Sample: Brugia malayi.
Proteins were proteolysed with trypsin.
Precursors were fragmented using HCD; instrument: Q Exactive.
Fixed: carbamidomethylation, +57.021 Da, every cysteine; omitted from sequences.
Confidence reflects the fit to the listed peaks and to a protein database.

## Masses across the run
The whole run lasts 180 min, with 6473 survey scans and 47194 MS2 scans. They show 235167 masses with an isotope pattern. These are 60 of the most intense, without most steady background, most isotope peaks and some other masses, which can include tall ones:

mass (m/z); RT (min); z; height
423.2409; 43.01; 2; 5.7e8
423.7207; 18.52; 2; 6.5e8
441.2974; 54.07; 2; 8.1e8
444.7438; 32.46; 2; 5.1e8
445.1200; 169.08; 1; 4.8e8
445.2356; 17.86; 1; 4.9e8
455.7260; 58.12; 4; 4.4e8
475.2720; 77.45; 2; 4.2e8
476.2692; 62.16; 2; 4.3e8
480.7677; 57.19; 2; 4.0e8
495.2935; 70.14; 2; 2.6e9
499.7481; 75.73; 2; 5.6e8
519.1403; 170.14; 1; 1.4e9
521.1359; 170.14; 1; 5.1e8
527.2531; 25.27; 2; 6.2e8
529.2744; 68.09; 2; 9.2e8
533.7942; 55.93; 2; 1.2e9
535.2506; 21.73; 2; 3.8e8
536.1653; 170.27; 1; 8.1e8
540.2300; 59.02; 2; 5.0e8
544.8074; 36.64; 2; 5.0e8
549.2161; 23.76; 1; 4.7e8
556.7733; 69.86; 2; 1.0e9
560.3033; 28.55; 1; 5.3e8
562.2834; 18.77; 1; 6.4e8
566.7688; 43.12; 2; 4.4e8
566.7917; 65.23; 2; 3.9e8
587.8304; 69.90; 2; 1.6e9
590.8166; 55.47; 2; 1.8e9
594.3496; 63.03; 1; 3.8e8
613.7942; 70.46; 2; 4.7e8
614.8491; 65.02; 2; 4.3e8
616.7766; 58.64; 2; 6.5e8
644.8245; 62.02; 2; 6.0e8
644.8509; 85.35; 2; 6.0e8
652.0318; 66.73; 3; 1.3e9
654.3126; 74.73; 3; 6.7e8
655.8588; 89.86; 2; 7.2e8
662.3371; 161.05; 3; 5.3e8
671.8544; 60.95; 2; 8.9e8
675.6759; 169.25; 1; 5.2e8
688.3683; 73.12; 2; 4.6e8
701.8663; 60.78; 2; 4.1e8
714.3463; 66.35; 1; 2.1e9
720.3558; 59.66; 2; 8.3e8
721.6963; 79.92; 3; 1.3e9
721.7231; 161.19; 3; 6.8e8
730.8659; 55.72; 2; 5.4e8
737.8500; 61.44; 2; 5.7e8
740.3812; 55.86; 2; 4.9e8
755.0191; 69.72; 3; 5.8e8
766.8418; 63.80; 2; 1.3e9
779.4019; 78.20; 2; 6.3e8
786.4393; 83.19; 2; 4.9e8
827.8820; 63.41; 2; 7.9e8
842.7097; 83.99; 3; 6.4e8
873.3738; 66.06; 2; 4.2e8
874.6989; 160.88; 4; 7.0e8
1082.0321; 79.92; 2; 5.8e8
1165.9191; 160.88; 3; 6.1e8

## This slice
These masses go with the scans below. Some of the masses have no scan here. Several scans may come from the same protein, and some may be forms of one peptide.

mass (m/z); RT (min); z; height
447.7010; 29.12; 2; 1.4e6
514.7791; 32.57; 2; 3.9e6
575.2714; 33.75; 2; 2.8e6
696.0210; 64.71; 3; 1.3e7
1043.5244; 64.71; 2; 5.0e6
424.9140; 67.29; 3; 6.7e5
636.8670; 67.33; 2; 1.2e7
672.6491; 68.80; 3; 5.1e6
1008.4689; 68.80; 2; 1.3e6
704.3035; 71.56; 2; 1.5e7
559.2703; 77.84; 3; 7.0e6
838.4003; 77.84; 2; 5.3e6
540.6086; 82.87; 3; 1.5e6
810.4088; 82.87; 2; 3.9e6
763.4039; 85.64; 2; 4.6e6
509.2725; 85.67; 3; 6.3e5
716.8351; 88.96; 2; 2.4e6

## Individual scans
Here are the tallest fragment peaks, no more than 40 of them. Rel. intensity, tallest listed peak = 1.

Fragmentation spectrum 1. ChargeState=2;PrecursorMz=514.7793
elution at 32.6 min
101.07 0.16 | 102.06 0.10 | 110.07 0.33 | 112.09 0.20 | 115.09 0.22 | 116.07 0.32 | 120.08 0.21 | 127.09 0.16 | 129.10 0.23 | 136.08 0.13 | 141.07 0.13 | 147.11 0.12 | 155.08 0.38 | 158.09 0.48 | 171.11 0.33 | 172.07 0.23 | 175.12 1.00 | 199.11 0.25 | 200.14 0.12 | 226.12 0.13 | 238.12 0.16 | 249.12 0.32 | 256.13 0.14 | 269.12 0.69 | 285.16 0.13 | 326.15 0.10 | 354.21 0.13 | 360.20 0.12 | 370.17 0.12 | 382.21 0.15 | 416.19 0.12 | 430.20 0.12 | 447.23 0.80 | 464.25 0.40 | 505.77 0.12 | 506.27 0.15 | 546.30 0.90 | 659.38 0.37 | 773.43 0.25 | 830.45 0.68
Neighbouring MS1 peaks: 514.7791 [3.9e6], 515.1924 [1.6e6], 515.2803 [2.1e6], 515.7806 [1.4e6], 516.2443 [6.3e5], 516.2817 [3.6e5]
Peptide matches:
1. TPGNLVSGQR (confident)
Source protein: BMA-TLN-1, isoform a (bma-tln-1, A0A0J9Y905)
Ion assignments:
101.07 0.16 (Q immonium) | 102.06 0.10 (unknown) | 110.07 0.33 (unknown) | 112.09 0.20 (R-NH3 immonium) | 115.09 0.22 (unknown) | 116.07 0.32 (unknown) | 120.08 0.21 (unknown) | 127.09 0.16 (PG-CO internal) | 129.10 0.23 (unknown) | 136.08 0.13 (unknown) | 141.07 0.13 (unknown) | 147.11 0.12 (unknown) | 155.08 0.38 (PG internal) | 158.09 0.48 (y1-NH3) | 171.11 0.33 (a2) | 172.07 0.23 (GN internal) | 175.12 1.00 (y1) | 199.11 0.25 (b2) | 200.14 0.12 (unknown) | 226.12 0.13 (unknown) | 238.12 0.16 (b3-H2O) | 249.12 0.32 (unknown) | 256.13 0.14 (b3) | 269.12 0.69 (PGN internal) | 285.16 0.13 (GNL internal) | 326.15 0.10 (unknown) | 354.21 0.13 (unknown) | 360.20 0.12 (y3) | 370.17 0.12 (b4) | 382.21 0.15 (PGNL internal) | 416.19 0.12 (unknown) | 430.20 0.12 (y4-NH3) | 447.23 0.80 (y4) | 464.25 0.40 (y9++) | 505.77 0.12 (prec-H2O++) | 506.27 0.15 (prec-NH3++) | 546.30 0.90 (y5) | 659.38 0.37 (y6) | 773.43 0.25 (y7) | 830.45 0.68 (y8)

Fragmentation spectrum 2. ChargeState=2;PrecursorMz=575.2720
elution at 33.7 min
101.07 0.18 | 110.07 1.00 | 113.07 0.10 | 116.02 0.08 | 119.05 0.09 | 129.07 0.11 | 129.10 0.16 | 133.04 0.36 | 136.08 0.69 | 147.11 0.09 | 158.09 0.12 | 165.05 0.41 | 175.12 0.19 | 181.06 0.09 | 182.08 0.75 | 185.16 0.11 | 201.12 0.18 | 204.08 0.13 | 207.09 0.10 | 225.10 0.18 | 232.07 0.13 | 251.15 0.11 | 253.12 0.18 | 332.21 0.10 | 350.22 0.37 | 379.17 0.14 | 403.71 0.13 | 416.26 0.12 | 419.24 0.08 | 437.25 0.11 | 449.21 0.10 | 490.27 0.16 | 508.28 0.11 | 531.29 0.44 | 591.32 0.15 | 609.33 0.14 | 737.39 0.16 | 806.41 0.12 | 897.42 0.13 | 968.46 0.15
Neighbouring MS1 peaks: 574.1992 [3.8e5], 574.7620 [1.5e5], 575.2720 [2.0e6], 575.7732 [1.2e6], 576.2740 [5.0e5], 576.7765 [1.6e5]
Peptide matches:
1. VIHSATQCAY (confident)
Source protein: BMA-TLN-1, isoform a (bma-tln-1, A0A0J9Y905)
Ion assignments:
101.07 0.18 (Q immonium) | 110.07 1.00 (H immonium) | 113.07 0.10 (unknown) | 116.02 0.08 (unknown) | 119.05 0.09 (unknown) | 129.07 0.11 (unknown) | 129.10 0.16 (unknown) | 133.04 0.36 (C(cam) immonium) | 136.08 0.69 (Y immonium) | 147.11 0.09 (unknown) | 158.09 0.12 (unknown) | 165.05 0.41 (unknown) | 175.12 0.19 (unknown) | 181.06 0.09 (unknown) | 182.08 0.75 (y1) | 185.16 0.11 (a2) | 201.12 0.18 (unknown) | 204.08 0.13 (CA-CO internal) | 207.09 0.10 (HS-H2O internal) | 225.10 0.18 (HS internal) | 232.07 0.13 (CA internal) | 251.15 0.11 (IH internal) | 253.12 0.18 (y2) | 332.21 0.10 (b3-H2O) | 350.22 0.37 (b3) | 379.17 0.14 (unknown) | 403.71 0.13 (unknown) | 416.26 0.12 (unknown) | 419.24 0.08 (b4-H2O) | 437.25 0.11 (b4) | 449.21 0.10 (b8++) | 490.27 0.16 (b5-H2O) | 508.28 0.11 (b5) | 531.29 0.44 (unknown) | 591.32 0.15 (b6-H2O) | 609.33 0.14 (b6) | 737.39 0.16 (b7) | 806.41 0.12 (unknown) | 897.42 0.13 (b8) | 968.46 0.15 (b9)

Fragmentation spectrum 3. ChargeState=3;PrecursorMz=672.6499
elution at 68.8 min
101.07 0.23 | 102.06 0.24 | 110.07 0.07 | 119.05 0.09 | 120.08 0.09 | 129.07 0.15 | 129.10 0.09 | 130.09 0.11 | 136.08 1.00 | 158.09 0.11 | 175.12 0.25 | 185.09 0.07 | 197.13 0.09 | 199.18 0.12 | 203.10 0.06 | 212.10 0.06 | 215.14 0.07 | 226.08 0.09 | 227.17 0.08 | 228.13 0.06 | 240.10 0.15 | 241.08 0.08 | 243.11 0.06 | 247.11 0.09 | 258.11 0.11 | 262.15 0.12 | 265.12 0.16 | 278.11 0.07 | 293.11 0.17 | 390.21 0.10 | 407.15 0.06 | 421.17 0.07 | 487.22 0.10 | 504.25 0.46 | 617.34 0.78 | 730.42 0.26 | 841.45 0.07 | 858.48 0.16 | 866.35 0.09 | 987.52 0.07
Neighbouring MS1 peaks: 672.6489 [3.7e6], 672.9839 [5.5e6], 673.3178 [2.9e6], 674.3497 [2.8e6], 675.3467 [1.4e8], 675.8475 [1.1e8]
Peptide matches:
1. TTQENYEYEQILNQSR (confident)
Source protein: BMA-TLN-1, isoform a (bma-tln-1, A0A0J9Y905)
Ion assignments:
101.07 0.23 (Q immonium) | 102.06 0.24 (E immonium) | 110.07 0.07 (unknown) | 119.05 0.09 (unknown) | 120.08 0.09 (unknown) | 129.07 0.15 (unknown) | 129.10 0.09 (unknown) | 130.09 0.11 (unknown) | 136.08 1.00 (Y immonium) | 158.09 0.11 (y1-NH3) | 175.12 0.25 (y1) | 185.09 0.07 (b2-H2O) | 197.13 0.09 (unknown) | 199.18 0.12 (IL-CO internal) | 203.10 0.06 (b2) | 212.10 0.06 (unknown) | 215.14 0.07 (unknown) | 226.08 0.09 (unknown) | 227.17 0.08 (IL internal) | 228.13 0.06 (LN internal) | 240.10 0.15 (QE-H2O internal) | 241.08 0.08 (unknown) | 243.11 0.06 (NQ internal) | 247.11 0.09 (unknown) | 258.11 0.11 (QE internal) | 262.15 0.12 (y2) | 265.12 0.16 (YE-CO internal) | 278.11 0.07 (NY internal) | 293.11 0.17 (YE internal) | 390.21 0.10 (y3) | 407.15 0.06 (ENY internal) | 421.17 0.07 (YEQ internal) | 487.22 0.10 (y4-NH3) | 504.25 0.46 (y4) | 617.34 0.78 (y5) | 730.42 0.26 (y6) | 841.45 0.07 (y7-NH3) | 858.48 0.16 (y7) | 866.35 0.09 (b7) | 987.52 0.07 (y8)

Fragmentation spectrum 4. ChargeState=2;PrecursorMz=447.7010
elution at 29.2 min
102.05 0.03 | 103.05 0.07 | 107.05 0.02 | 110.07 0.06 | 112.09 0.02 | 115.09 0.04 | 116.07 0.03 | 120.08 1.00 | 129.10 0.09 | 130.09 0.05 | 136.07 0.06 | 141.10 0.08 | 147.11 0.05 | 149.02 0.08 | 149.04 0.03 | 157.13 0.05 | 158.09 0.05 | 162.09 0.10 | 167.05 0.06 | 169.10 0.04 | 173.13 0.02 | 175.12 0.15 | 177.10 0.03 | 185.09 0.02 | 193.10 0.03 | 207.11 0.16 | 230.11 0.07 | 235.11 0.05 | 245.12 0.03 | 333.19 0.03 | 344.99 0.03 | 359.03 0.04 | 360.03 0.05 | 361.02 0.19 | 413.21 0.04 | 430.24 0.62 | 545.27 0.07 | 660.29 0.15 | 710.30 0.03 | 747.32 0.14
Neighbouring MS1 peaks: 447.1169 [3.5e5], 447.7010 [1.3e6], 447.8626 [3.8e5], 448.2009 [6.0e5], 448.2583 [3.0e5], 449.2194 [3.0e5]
Peptide matches:
1. FSDDPASR (confident)
Source protein: BMA-TLN-1, isoform a (bma-tln-1, A0A0J9Y905)
Ion assignments:
102.05 0.03 (unknown) | 103.05 0.07 (unknown) | 107.05 0.02 (unknown) | 110.07 0.06 (unknown) | 112.09 0.02 (R-NH3 immonium) | 115.09 0.04 (unknown) | 116.07 0.03 (unknown) | 120.08 1.00 (F immonium) | 129.10 0.09 (unknown) | 130.09 0.05 (unknown) | 136.07 0.06 (unknown) | 141.10 0.08 (PA-CO internal) | 147.11 0.05 (unknown) | 149.02 0.08 (unknown) | 149.04 0.03 (unknown) | 157.13 0.05 (unknown) | 158.09 0.05 (y1-NH3) | 162.09 0.10 (unknown) | 167.05 0.06 (unknown) | 169.10 0.04 (PA internal) | 173.13 0.02 (unknown) | 175.12 0.15 (y1) | 177.10 0.03 (unknown) | 185.09 0.02 (unknown) | 193.10 0.03 (unknown) | 207.11 0.16 (a2) | 230.11 0.07 (unknown) | 235.11 0.05 (b2) | 245.12 0.03 (y2-NH3) | 333.19 0.03 (y3) | 344.99 0.03 (unknown) | 359.03 0.04 (unknown) | 360.03 0.05 (unknown) | 361.02 0.19 (unknown) | 413.21 0.04 (y4-NH3) | 430.24 0.62 (y4) | 545.27 0.07 (y5) | 660.29 0.15 (y6) | 710.30 0.03 (unknown) | 747.32 0.14 (y7)

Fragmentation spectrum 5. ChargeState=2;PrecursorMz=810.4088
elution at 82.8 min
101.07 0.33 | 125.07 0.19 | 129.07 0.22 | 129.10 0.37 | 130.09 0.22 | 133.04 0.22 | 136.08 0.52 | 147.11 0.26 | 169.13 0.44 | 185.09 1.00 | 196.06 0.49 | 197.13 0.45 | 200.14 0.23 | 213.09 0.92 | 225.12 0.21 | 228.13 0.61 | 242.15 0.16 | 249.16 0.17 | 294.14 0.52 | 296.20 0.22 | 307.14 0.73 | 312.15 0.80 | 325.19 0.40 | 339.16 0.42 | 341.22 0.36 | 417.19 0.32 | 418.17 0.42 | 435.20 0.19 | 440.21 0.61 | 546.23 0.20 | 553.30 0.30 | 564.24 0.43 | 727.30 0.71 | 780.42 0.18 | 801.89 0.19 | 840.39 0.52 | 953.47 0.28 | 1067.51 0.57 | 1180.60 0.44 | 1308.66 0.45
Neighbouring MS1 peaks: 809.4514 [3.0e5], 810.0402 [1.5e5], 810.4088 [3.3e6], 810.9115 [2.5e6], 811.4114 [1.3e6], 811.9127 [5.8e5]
Peptide matches:
1. DPVQLNLLYEQCK (confident)
Source protein: BMA-TLN-1, isoform a (bma-tln-1, A0A0J9Y905)
Ion assignments:
101.07 0.33 (Q immonium) | 125.07 0.19 (unknown) | 129.07 0.22 (unknown) | 129.10 0.37 (y1-H2O) | 130.09 0.22 (y1-NH3) | 133.04 0.22 (C(cam) immonium) | 136.08 0.52 (Y immonium) | 147.11 0.26 (y1) | 169.13 0.44 (PV-CO internal) | 185.09 1.00 (a2) | 196.06 0.49 (unknown) | 197.13 0.45 (PV internal) | 200.14 0.23 (VQ-CO internal) | 213.09 0.92 (b2) | 225.12 0.21 (unknown) | 228.13 0.61 (VQ internal) | 242.15 0.16 (QL internal) | 249.16 0.17 (unknown) | 294.14 0.52 (b3-H2O) | 296.20 0.22 (unknown) | 307.14 0.73 (y2) | 312.15 0.80 (b3) | 325.19 0.40 (PVQ internal) | 339.16 0.42 (unknown) | 341.22 0.36 (VQL internal) | 417.19 0.32 (y3-H2O) | 418.17 0.42 (y3-NH3) | 435.20 0.19 (y3) | 440.21 0.61 (b4) | 546.23 0.20 (y4-H2O) | 553.30 0.30 (b5) | 564.24 0.43 (y4) | 727.30 0.71 (y5) | 780.42 0.18 (b7) | 801.89 0.19 (prec-NH3++) | 840.39 0.52 (y6) | 953.47 0.28 (y7) | 1067.51 0.57 (y8) | 1180.60 0.44 (y9) | 1308.66 0.45 (y10)

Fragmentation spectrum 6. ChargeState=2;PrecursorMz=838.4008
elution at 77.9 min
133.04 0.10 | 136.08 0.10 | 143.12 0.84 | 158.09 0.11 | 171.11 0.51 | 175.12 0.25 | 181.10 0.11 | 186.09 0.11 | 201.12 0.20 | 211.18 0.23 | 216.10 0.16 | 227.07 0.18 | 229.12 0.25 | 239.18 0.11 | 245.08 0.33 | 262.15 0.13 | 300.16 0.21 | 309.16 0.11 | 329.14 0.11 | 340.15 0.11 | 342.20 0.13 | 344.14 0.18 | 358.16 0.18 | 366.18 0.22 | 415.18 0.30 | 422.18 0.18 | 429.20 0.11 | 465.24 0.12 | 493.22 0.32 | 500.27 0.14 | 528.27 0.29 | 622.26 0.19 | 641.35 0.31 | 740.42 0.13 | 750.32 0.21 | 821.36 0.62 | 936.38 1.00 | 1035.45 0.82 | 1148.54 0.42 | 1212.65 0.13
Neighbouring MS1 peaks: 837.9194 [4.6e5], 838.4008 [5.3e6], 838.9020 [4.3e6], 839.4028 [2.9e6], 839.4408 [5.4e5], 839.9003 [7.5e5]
Peptide matches:
1. AVEDLLVDAQEACSR (confident)
Source protein: BMA-TLN-1, isoform a (bma-tln-1, A0A0J9Y905)
Ion assignments:
133.04 0.10 (C(cam) immonium) | 136.08 0.10 (unknown) | 143.12 0.84 (a2) | 158.09 0.11 (y1-NH3) | 171.11 0.51 (b2) | 175.12 0.25 (y1) | 181.10 0.11 (unknown) | 186.09 0.11 (unknown) | 201.12 0.20 (VE-CO internal) | 211.18 0.23 (unknown) | 216.10 0.16 (unknown) | 227.07 0.18 (ED-H2O internal) | 229.12 0.25 (VE internal) | 239.18 0.11 (unknown) | 245.08 0.33 (ED internal) | 262.15 0.13 (y2) | 300.16 0.21 (b3) | 309.16 0.11 (unknown) | 329.14 0.11 (AQE internal) | 340.15 0.11 (EDL-H2O internal) | 342.20 0.13 (DLL internal) | 344.14 0.18 (VED internal) | 358.16 0.18 (EDL internal) | 366.18 0.22 (unknown) | 415.18 0.30 (b4) | 422.18 0.18 (y3) | 429.20 0.11 (unknown) | 465.24 0.12 (unknown) | 493.22 0.32 (y4) | 500.27 0.14 (a5) | 528.27 0.29 (b5) | 622.26 0.19 (y5) | 641.35 0.31 (b6) | 740.42 0.13 (b7) | 750.32 0.21 (y6) | 821.36 0.62 (y7) | 936.38 1.00 (y8) | 1035.45 0.82 (y9) | 1148.54 0.42 (y10) | 1212.65 0.13 (unknown)

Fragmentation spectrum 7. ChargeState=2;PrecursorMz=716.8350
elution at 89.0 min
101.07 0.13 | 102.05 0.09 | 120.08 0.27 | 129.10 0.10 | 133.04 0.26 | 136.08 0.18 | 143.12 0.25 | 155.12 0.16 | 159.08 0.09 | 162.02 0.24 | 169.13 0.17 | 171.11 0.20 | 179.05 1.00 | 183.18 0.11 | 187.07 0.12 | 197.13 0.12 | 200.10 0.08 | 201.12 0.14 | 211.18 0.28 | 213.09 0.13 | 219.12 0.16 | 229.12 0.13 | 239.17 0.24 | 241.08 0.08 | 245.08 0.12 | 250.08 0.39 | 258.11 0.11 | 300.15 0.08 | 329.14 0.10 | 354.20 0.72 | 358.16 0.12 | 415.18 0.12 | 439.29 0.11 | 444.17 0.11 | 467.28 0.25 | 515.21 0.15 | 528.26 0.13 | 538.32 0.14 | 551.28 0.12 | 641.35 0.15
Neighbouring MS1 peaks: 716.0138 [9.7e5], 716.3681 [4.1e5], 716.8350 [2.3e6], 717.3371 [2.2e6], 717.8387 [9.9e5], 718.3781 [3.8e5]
Relative to scan 6, this peptide measures about 243.13 Da lighter. Recurring here: scan 6's b2, b3, b4, b5 and b6. Shifted by that mass: that scan's y3 to 179.05 (y1 here), y4 to 250.08 (y2 here).
Peptide matches:
1. AVEDLLVDAQEAC (confident)
Source protein: BMA-TLN-1, isoform a (bma-tln-1, A0A0J9Y905)
Ion assignments:
101.07 0.13 (Q immonium) | 102.05 0.09 (E immonium) | 120.08 0.27 (unknown) | 129.10 0.10 (unknown) | 133.04 0.26 (C(cam) immonium) | 136.08 0.18 (unknown) | 143.12 0.25 (a2) | 155.12 0.16 (unknown) | 159.08 0.09 (unknown) | 162.02 0.24 (unknown) | 169.13 0.17 (unknown) | 171.11 0.20 (b2) | 179.05 1.00 (y1) | 183.18 0.11 (unknown) | 187.07 0.12 (unknown) | 197.13 0.12 (unknown) | 200.10 0.08 (unknown) | 201.12 0.14 (unknown) | 211.18 0.28 (unknown) | 213.09 0.13 (unknown) | 219.12 0.16 (unknown) | 229.12 0.13 (unknown) | 239.17 0.24 (unknown) | 241.08 0.08 (unknown) | 245.08 0.12 (unknown) | 250.08 0.39 (y2) | 258.11 0.11 (unknown) | 300.15 0.08 (b3) | 329.14 0.10 (AQE internal) | 354.20 0.72 (unknown) | 358.16 0.12 (EDL internal) | 415.18 0.12 (b4) | 439.29 0.11 (unknown) | 444.17 0.11 (DAQE internal) | 467.28 0.25 (unknown) | 515.21 0.15 (unknown) | 528.26 0.13 (b5) | 538.32 0.14 (unknown) | 551.28 0.12 (unknown) | 641.35 0.15 (b6)

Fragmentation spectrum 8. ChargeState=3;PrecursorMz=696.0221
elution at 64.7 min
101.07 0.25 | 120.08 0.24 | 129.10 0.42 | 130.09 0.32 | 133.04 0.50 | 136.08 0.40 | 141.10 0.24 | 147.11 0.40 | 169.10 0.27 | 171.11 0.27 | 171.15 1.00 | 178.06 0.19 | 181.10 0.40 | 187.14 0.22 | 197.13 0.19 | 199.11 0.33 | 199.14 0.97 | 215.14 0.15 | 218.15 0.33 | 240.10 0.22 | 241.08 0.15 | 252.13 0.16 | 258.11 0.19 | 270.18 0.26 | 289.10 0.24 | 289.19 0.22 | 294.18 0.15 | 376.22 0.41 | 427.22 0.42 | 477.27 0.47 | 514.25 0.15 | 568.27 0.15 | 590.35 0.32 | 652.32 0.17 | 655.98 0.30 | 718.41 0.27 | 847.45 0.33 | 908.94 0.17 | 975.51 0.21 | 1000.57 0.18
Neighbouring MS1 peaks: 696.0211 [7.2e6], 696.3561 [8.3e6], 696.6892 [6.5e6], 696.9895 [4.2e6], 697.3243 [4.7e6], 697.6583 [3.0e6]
Peptide matches:
1. VVAPTIDSPACQEQLTSAAK (confident)
Source protein: BMA-TLN-1, isoform a (bma-tln-1, A0A0J9Y905)
Ion assignments:
101.07 0.25 (Q immonium) | 120.08 0.24 (unknown) | 129.10 0.42 (y1-H2O) | 130.09 0.32 (y1-NH3) | 133.04 0.50 (C(cam) immonium) | 136.08 0.40 (unknown) | 141.10 0.24 (AP-CO internal) | 147.11 0.40 (y1) | 169.10 0.27 (AP internal) | 171.11 0.27 (VA internal) | 171.15 1.00 (a2) | 178.06 0.19 (unknown) | 181.10 0.40 (PT-H2O internal) | 187.14 0.22 (TI-CO internal) | 197.13 0.19 (TI-H2O internal) | 199.11 0.33 (PT internal) | 199.14 0.97 (b2) | 215.14 0.15 (TI internal) | 218.15 0.33 (y2) | 240.10 0.22 (QE-H2O internal) | 241.08 0.15 (unknown) | 252.13 0.16 (unknown) | 258.11 0.19 (QE internal) | 270.18 0.26 (b3) | 289.10 0.24 (CQ internal) | 289.19 0.22 (y3) | 294.18 0.15 (unknown) | 376.22 0.41 (y4) | 427.22 0.42 (PTID internal) | 477.27 0.47 (y5) | 514.25 0.15 (PTIDS internal) | 568.27 0.15 (y10++) | 590.35 0.32 (y6) | 652.32 0.17 (y12++) | 655.98 0.30 (unknown) | 718.41 0.27 (y7) | 847.45 0.33 (y8) | 908.94 0.17 (y17++) | 975.51 0.21 (y9) | 1000.57 0.18 (unknown)

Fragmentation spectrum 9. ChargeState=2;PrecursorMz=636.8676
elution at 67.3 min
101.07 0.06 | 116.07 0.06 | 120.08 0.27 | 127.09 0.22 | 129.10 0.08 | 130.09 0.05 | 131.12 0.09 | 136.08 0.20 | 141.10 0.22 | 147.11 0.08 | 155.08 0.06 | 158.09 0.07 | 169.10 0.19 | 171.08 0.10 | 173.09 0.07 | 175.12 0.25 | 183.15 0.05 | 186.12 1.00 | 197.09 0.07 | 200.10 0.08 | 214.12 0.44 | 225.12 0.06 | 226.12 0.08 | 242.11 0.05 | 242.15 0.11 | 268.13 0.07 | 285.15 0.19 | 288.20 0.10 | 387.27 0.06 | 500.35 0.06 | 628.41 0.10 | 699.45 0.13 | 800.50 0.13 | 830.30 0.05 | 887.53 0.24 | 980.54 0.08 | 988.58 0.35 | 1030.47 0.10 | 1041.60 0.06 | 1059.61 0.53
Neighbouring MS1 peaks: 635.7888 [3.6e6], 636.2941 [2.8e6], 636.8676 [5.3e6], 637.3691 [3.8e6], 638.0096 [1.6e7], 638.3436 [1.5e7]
Peptide matches:
1. NVATSTAQLVLR (confident)
Source protein: BMA-TLN-1, isoform a (bma-tln-1, A0A0J9Y905)
Ion assignments:
101.07 0.06 (Q immonium) | 116.07 0.06 (unknown) | 120.08 0.27 (unknown) | 127.09 0.22 (unknown) | 129.10 0.08 (unknown) | 130.09 0.05 (unknown) | 131.12 0.09 (unknown) | 136.08 0.20 (unknown) | 141.10 0.22 (unknown) | 147.11 0.08 (unknown) | 155.08 0.06 (AT-H2O internal) | 158.09 0.07 (y1-NH3) | 169.10 0.19 (unknown) | 171.08 0.10 (unknown) | 173.09 0.07 (AT internal) | 175.12 0.25 (y1) | 183.15 0.05 (unknown) | 186.12 1.00 (a2) | 197.09 0.07 (b2-NH3) | 200.10 0.08 (AQ internal) | 214.12 0.44 (b2) | 225.12 0.06 (unknown) | 226.12 0.08 (unknown) | 242.11 0.05 (unknown) | 242.15 0.11 (QL internal) | 268.13 0.07 (b3-NH3) | 285.15 0.19 (b3) | 288.20 0.10 (y2) | 387.27 0.06 (y3) | 500.35 0.06 (y4) | 628.41 0.10 (y5) | 699.45 0.13 (y6) | 800.50 0.13 (y7) | 830.30 0.05 (unknown) | 887.53 0.24 (y8) | 980.54 0.08 (unknown) | 988.58 0.35 (y9) | 1030.47 0.10 (unknown) | 1041.60 0.06 (y10-H2O) | 1059.61 0.53 (y10)

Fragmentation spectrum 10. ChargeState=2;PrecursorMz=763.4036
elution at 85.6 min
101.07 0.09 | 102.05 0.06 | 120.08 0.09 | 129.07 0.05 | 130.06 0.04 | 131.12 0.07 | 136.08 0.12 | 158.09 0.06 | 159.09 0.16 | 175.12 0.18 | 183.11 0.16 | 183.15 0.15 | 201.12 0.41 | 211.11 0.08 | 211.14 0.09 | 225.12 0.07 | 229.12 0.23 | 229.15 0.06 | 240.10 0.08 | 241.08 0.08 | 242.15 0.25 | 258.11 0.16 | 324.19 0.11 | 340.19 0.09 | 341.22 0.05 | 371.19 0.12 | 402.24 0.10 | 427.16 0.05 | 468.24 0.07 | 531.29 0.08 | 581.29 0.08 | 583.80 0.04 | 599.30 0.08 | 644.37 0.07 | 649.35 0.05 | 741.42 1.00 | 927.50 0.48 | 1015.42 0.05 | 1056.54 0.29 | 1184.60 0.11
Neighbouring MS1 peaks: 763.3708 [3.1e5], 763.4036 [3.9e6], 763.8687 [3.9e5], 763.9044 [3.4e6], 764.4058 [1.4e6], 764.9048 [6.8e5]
Peptide matches:
1. EVLQEWPLEQVR (confident)
Source protein: BMA-TLN-1, isoform a (bma-tln-1, A0A0J9Y905)
Ion assignments:
101.07 0.09 (Q immonium) | 102.05 0.06 (a1) | 120.08 0.09 (unknown) | 129.07 0.05 (unknown) | 130.06 0.04 (unknown) | 131.12 0.07 (unknown) | 136.08 0.12 (unknown) | 158.09 0.06 (y1-NH3) | 159.09 0.16 (W immonium) | 175.12 0.18 (y1) | 183.11 0.16 (unknown) | 183.15 0.15 (PL-CO internal) | 201.12 0.41 (a2) | 211.11 0.08 (b2-H2O) | 211.14 0.09 (PL internal) | 225.12 0.07 (unknown) | 229.12 0.23 (b2) | 229.15 0.06 (unknown) | 240.10 0.08 (QE-H2O internal) | 241.08 0.08 (unknown) | 242.15 0.25 (LQ internal) | 258.11 0.16 (QE internal) | 324.19 0.11 (b3-H2O) | 340.19 0.09 (PLE internal) | 341.22 0.05 (VLQ internal) | 371.19 0.12 (LQE internal) | 402.24 0.10 (y3) | 427.16 0.05 (unknown) | 468.24 0.07 (PLEQ internal) | 531.29 0.08 (y4) | 581.29 0.08 (b5-H2O) | 583.80 0.04 (y9-H2O++) | 599.30 0.08 (b5) | 644.37 0.07 (y5) | 649.35 0.05 (y10++) | 741.42 1.00 (y6) | 927.50 0.48 (y7) | 1015.42 0.05 (unknown) | 1056.54 0.29 (y8) | 1184.60 0.11 (y9)

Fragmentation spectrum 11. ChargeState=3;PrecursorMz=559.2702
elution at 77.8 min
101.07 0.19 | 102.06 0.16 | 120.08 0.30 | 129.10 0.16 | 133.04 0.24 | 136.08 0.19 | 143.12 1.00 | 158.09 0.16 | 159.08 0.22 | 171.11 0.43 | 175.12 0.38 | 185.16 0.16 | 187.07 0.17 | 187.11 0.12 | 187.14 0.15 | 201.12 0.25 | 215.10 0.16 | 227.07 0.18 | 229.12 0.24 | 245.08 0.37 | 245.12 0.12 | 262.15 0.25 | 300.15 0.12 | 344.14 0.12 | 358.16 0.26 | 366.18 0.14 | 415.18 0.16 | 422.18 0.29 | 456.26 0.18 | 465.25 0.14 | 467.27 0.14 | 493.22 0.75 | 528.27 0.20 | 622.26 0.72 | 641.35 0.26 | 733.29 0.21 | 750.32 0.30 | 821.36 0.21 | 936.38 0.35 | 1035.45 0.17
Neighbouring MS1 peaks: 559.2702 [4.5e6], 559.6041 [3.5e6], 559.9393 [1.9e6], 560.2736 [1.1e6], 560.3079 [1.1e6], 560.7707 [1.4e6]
The same neutral mass as scan 6, in a different charge state and at about the same time. The peaks in common include scan 6's y2, y3, y4, y5, y6, y7, y8 and y9.
Peptide matches:
1. AVEDLLVDAQEACSR (confident)
Source protein: BMA-TLN-1, isoform a (bma-tln-1, A0A0J9Y905)
Ion assignments:
101.07 0.19 (Q immonium) | 102.06 0.16 (E immonium) | 120.08 0.30 (unknown) | 129.10 0.16 (unknown) | 133.04 0.24 (C(cam) immonium) | 136.08 0.19 (unknown) | 143.12 1.00 (a2) | 158.09 0.16 (y1-NH3) | 159.08 0.22 (DA-CO internal) | 171.11 0.43 (b2) | 175.12 0.38 (y1) | 185.16 0.16 (unknown) | 187.07 0.17 (DA internal) | 187.11 0.12 (VD-CO internal) | 187.14 0.15 (unknown) | 201.12 0.25 (VE-CO internal) | 215.10 0.16 (VD internal) | 227.07 0.18 (ED-H2O internal) | 229.12 0.24 (VE internal) | 245.08 0.37 (ED internal) | 245.12 0.12 (y2-NH3) | 262.15 0.25 (y2) | 300.15 0.12 (b3) | 344.14 0.12 (VED internal) | 358.16 0.26 (EDL internal) | 366.18 0.14 (unknown) | 415.18 0.16 (b4) | 422.18 0.29 (y3) | 456.26 0.18 (unknown) | 465.25 0.14 (unknown) | 467.27 0.14 (unknown) | 493.22 0.75 (y4) | 528.27 0.20 (b5) | 622.26 0.72 (y5) | 641.35 0.26 (b6) | 733.29 0.21 (y6-NH3) | 750.32 0.30 (y6) | 821.36 0.21 (y7) | 936.38 0.35 (y8) | 1035.45 0.17 (y9)

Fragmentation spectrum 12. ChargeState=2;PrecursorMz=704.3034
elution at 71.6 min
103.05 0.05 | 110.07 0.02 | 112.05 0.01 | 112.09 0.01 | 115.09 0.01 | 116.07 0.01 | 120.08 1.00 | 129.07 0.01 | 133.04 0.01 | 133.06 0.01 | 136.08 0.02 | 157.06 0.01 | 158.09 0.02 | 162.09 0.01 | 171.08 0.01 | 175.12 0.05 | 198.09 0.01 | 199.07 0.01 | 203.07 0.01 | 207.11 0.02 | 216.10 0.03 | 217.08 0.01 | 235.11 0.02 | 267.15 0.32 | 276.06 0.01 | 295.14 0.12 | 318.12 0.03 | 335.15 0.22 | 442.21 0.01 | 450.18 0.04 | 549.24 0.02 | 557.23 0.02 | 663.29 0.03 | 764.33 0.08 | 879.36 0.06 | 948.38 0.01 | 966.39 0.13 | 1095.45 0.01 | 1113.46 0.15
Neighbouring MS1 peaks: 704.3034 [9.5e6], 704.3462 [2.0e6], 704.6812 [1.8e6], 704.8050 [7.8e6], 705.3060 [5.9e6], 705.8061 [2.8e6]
Peptide matches:
1. FFFSDTNVDCR (confident)
Source protein: BMA-TLN-1, isoform a (bma-tln-1, A0A0J9Y905)
Ion assignments:
103.05 0.05 (unknown) | 110.07 0.02 (unknown) | 112.05 0.01 (unknown) | 112.09 0.01 (R-NH3 immonium) | 115.09 0.01 (unknown) | 116.07 0.01 (unknown) | 120.08 1.00 (F immonium) | 129.07 0.01 (unknown) | 133.04 0.01 (C(cam) immonium) | 133.06 0.01 (unknown) | 136.08 0.02 (unknown) | 157.06 0.01 (unknown) | 158.09 0.02 (y1-NH3) | 162.09 0.01 (unknown) | 171.08 0.01 (unknown) | 175.12 0.05 (y1) | 198.09 0.01 (TN-H2O internal) | 199.07 0.01 (DT-H2O internal) | 203.07 0.01 (SD internal) | 207.11 0.02 (FS-CO internal) | 216.10 0.03 (TN internal) | 217.08 0.01 (DT internal) | 235.11 0.02 (FS internal) | 267.15 0.32 (a2) | 276.06 0.01 (DC internal) | 295.14 0.12 (b2) | 318.12 0.03 (y2-NH3) | 335.15 0.22 (y2) | 442.21 0.01 (b3) | 450.18 0.04 (y3) | 549.24 0.02 (y4) | 557.23 0.02 (y9++) | 663.29 0.03 (y5) | 764.33 0.08 (y6) | 879.36 0.06 (y7) | 948.38 0.01 (y8-H2O) | 966.39 0.13 (y8) | 1095.45 0.01 (y9-H2O) | 1113.46 0.15 (y9)

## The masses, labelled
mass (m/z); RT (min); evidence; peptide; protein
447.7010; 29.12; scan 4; FSDDPASR; bma-tln-1
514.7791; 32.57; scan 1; TPGNLVSGQR; bma-tln-1
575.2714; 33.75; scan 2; VIHSATQCAY; bma-tln-1
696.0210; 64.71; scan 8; VVAPTIDSPACQEQLTSAAK; bma-tln-1
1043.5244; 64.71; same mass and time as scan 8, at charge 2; VVAPTIDSPACQEQLTSAAK; bma-tln-1
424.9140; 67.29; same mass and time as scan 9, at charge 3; NVATSTAQLVLR; bma-tln-1
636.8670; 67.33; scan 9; NVATSTAQLVLR; bma-tln-1
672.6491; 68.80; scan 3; TTQENYEYEQILNQSR; bma-tln-1
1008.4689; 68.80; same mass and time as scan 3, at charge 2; TTQENYEYEQILNQSR; bma-tln-1
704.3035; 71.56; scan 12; FFFSDTNVDCR; bma-tln-1
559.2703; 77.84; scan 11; AVEDLLVDAQEACSR; bma-tln-1
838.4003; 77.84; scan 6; AVEDLLVDAQEACSR; bma-tln-1
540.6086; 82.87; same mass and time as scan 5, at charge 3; DPVQLNLLYEQCK; bma-tln-1
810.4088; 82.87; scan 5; DPVQLNLLYEQCK; bma-tln-1
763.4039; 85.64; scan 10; EVLQEWPLEQVR; bma-tln-1
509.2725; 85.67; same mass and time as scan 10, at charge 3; EVLQEWPLEQVR; bma-tln-1
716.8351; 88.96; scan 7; AVEDLLVDAQEAC; bma-tln-1

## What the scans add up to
- Scans 1, 2, 3, 4, 5, 6, 7, 8, 9, 10, 11 and 12: 11 peptides of BMA-TLN-1, isoform a (bma-tln-1, A0A0J9Y905). These scans cover residues 215-238, 365-376, 474-483, 551-558, 701-712, 729-738, 749-768, 773-787 and 826-841 of its 2542 residues.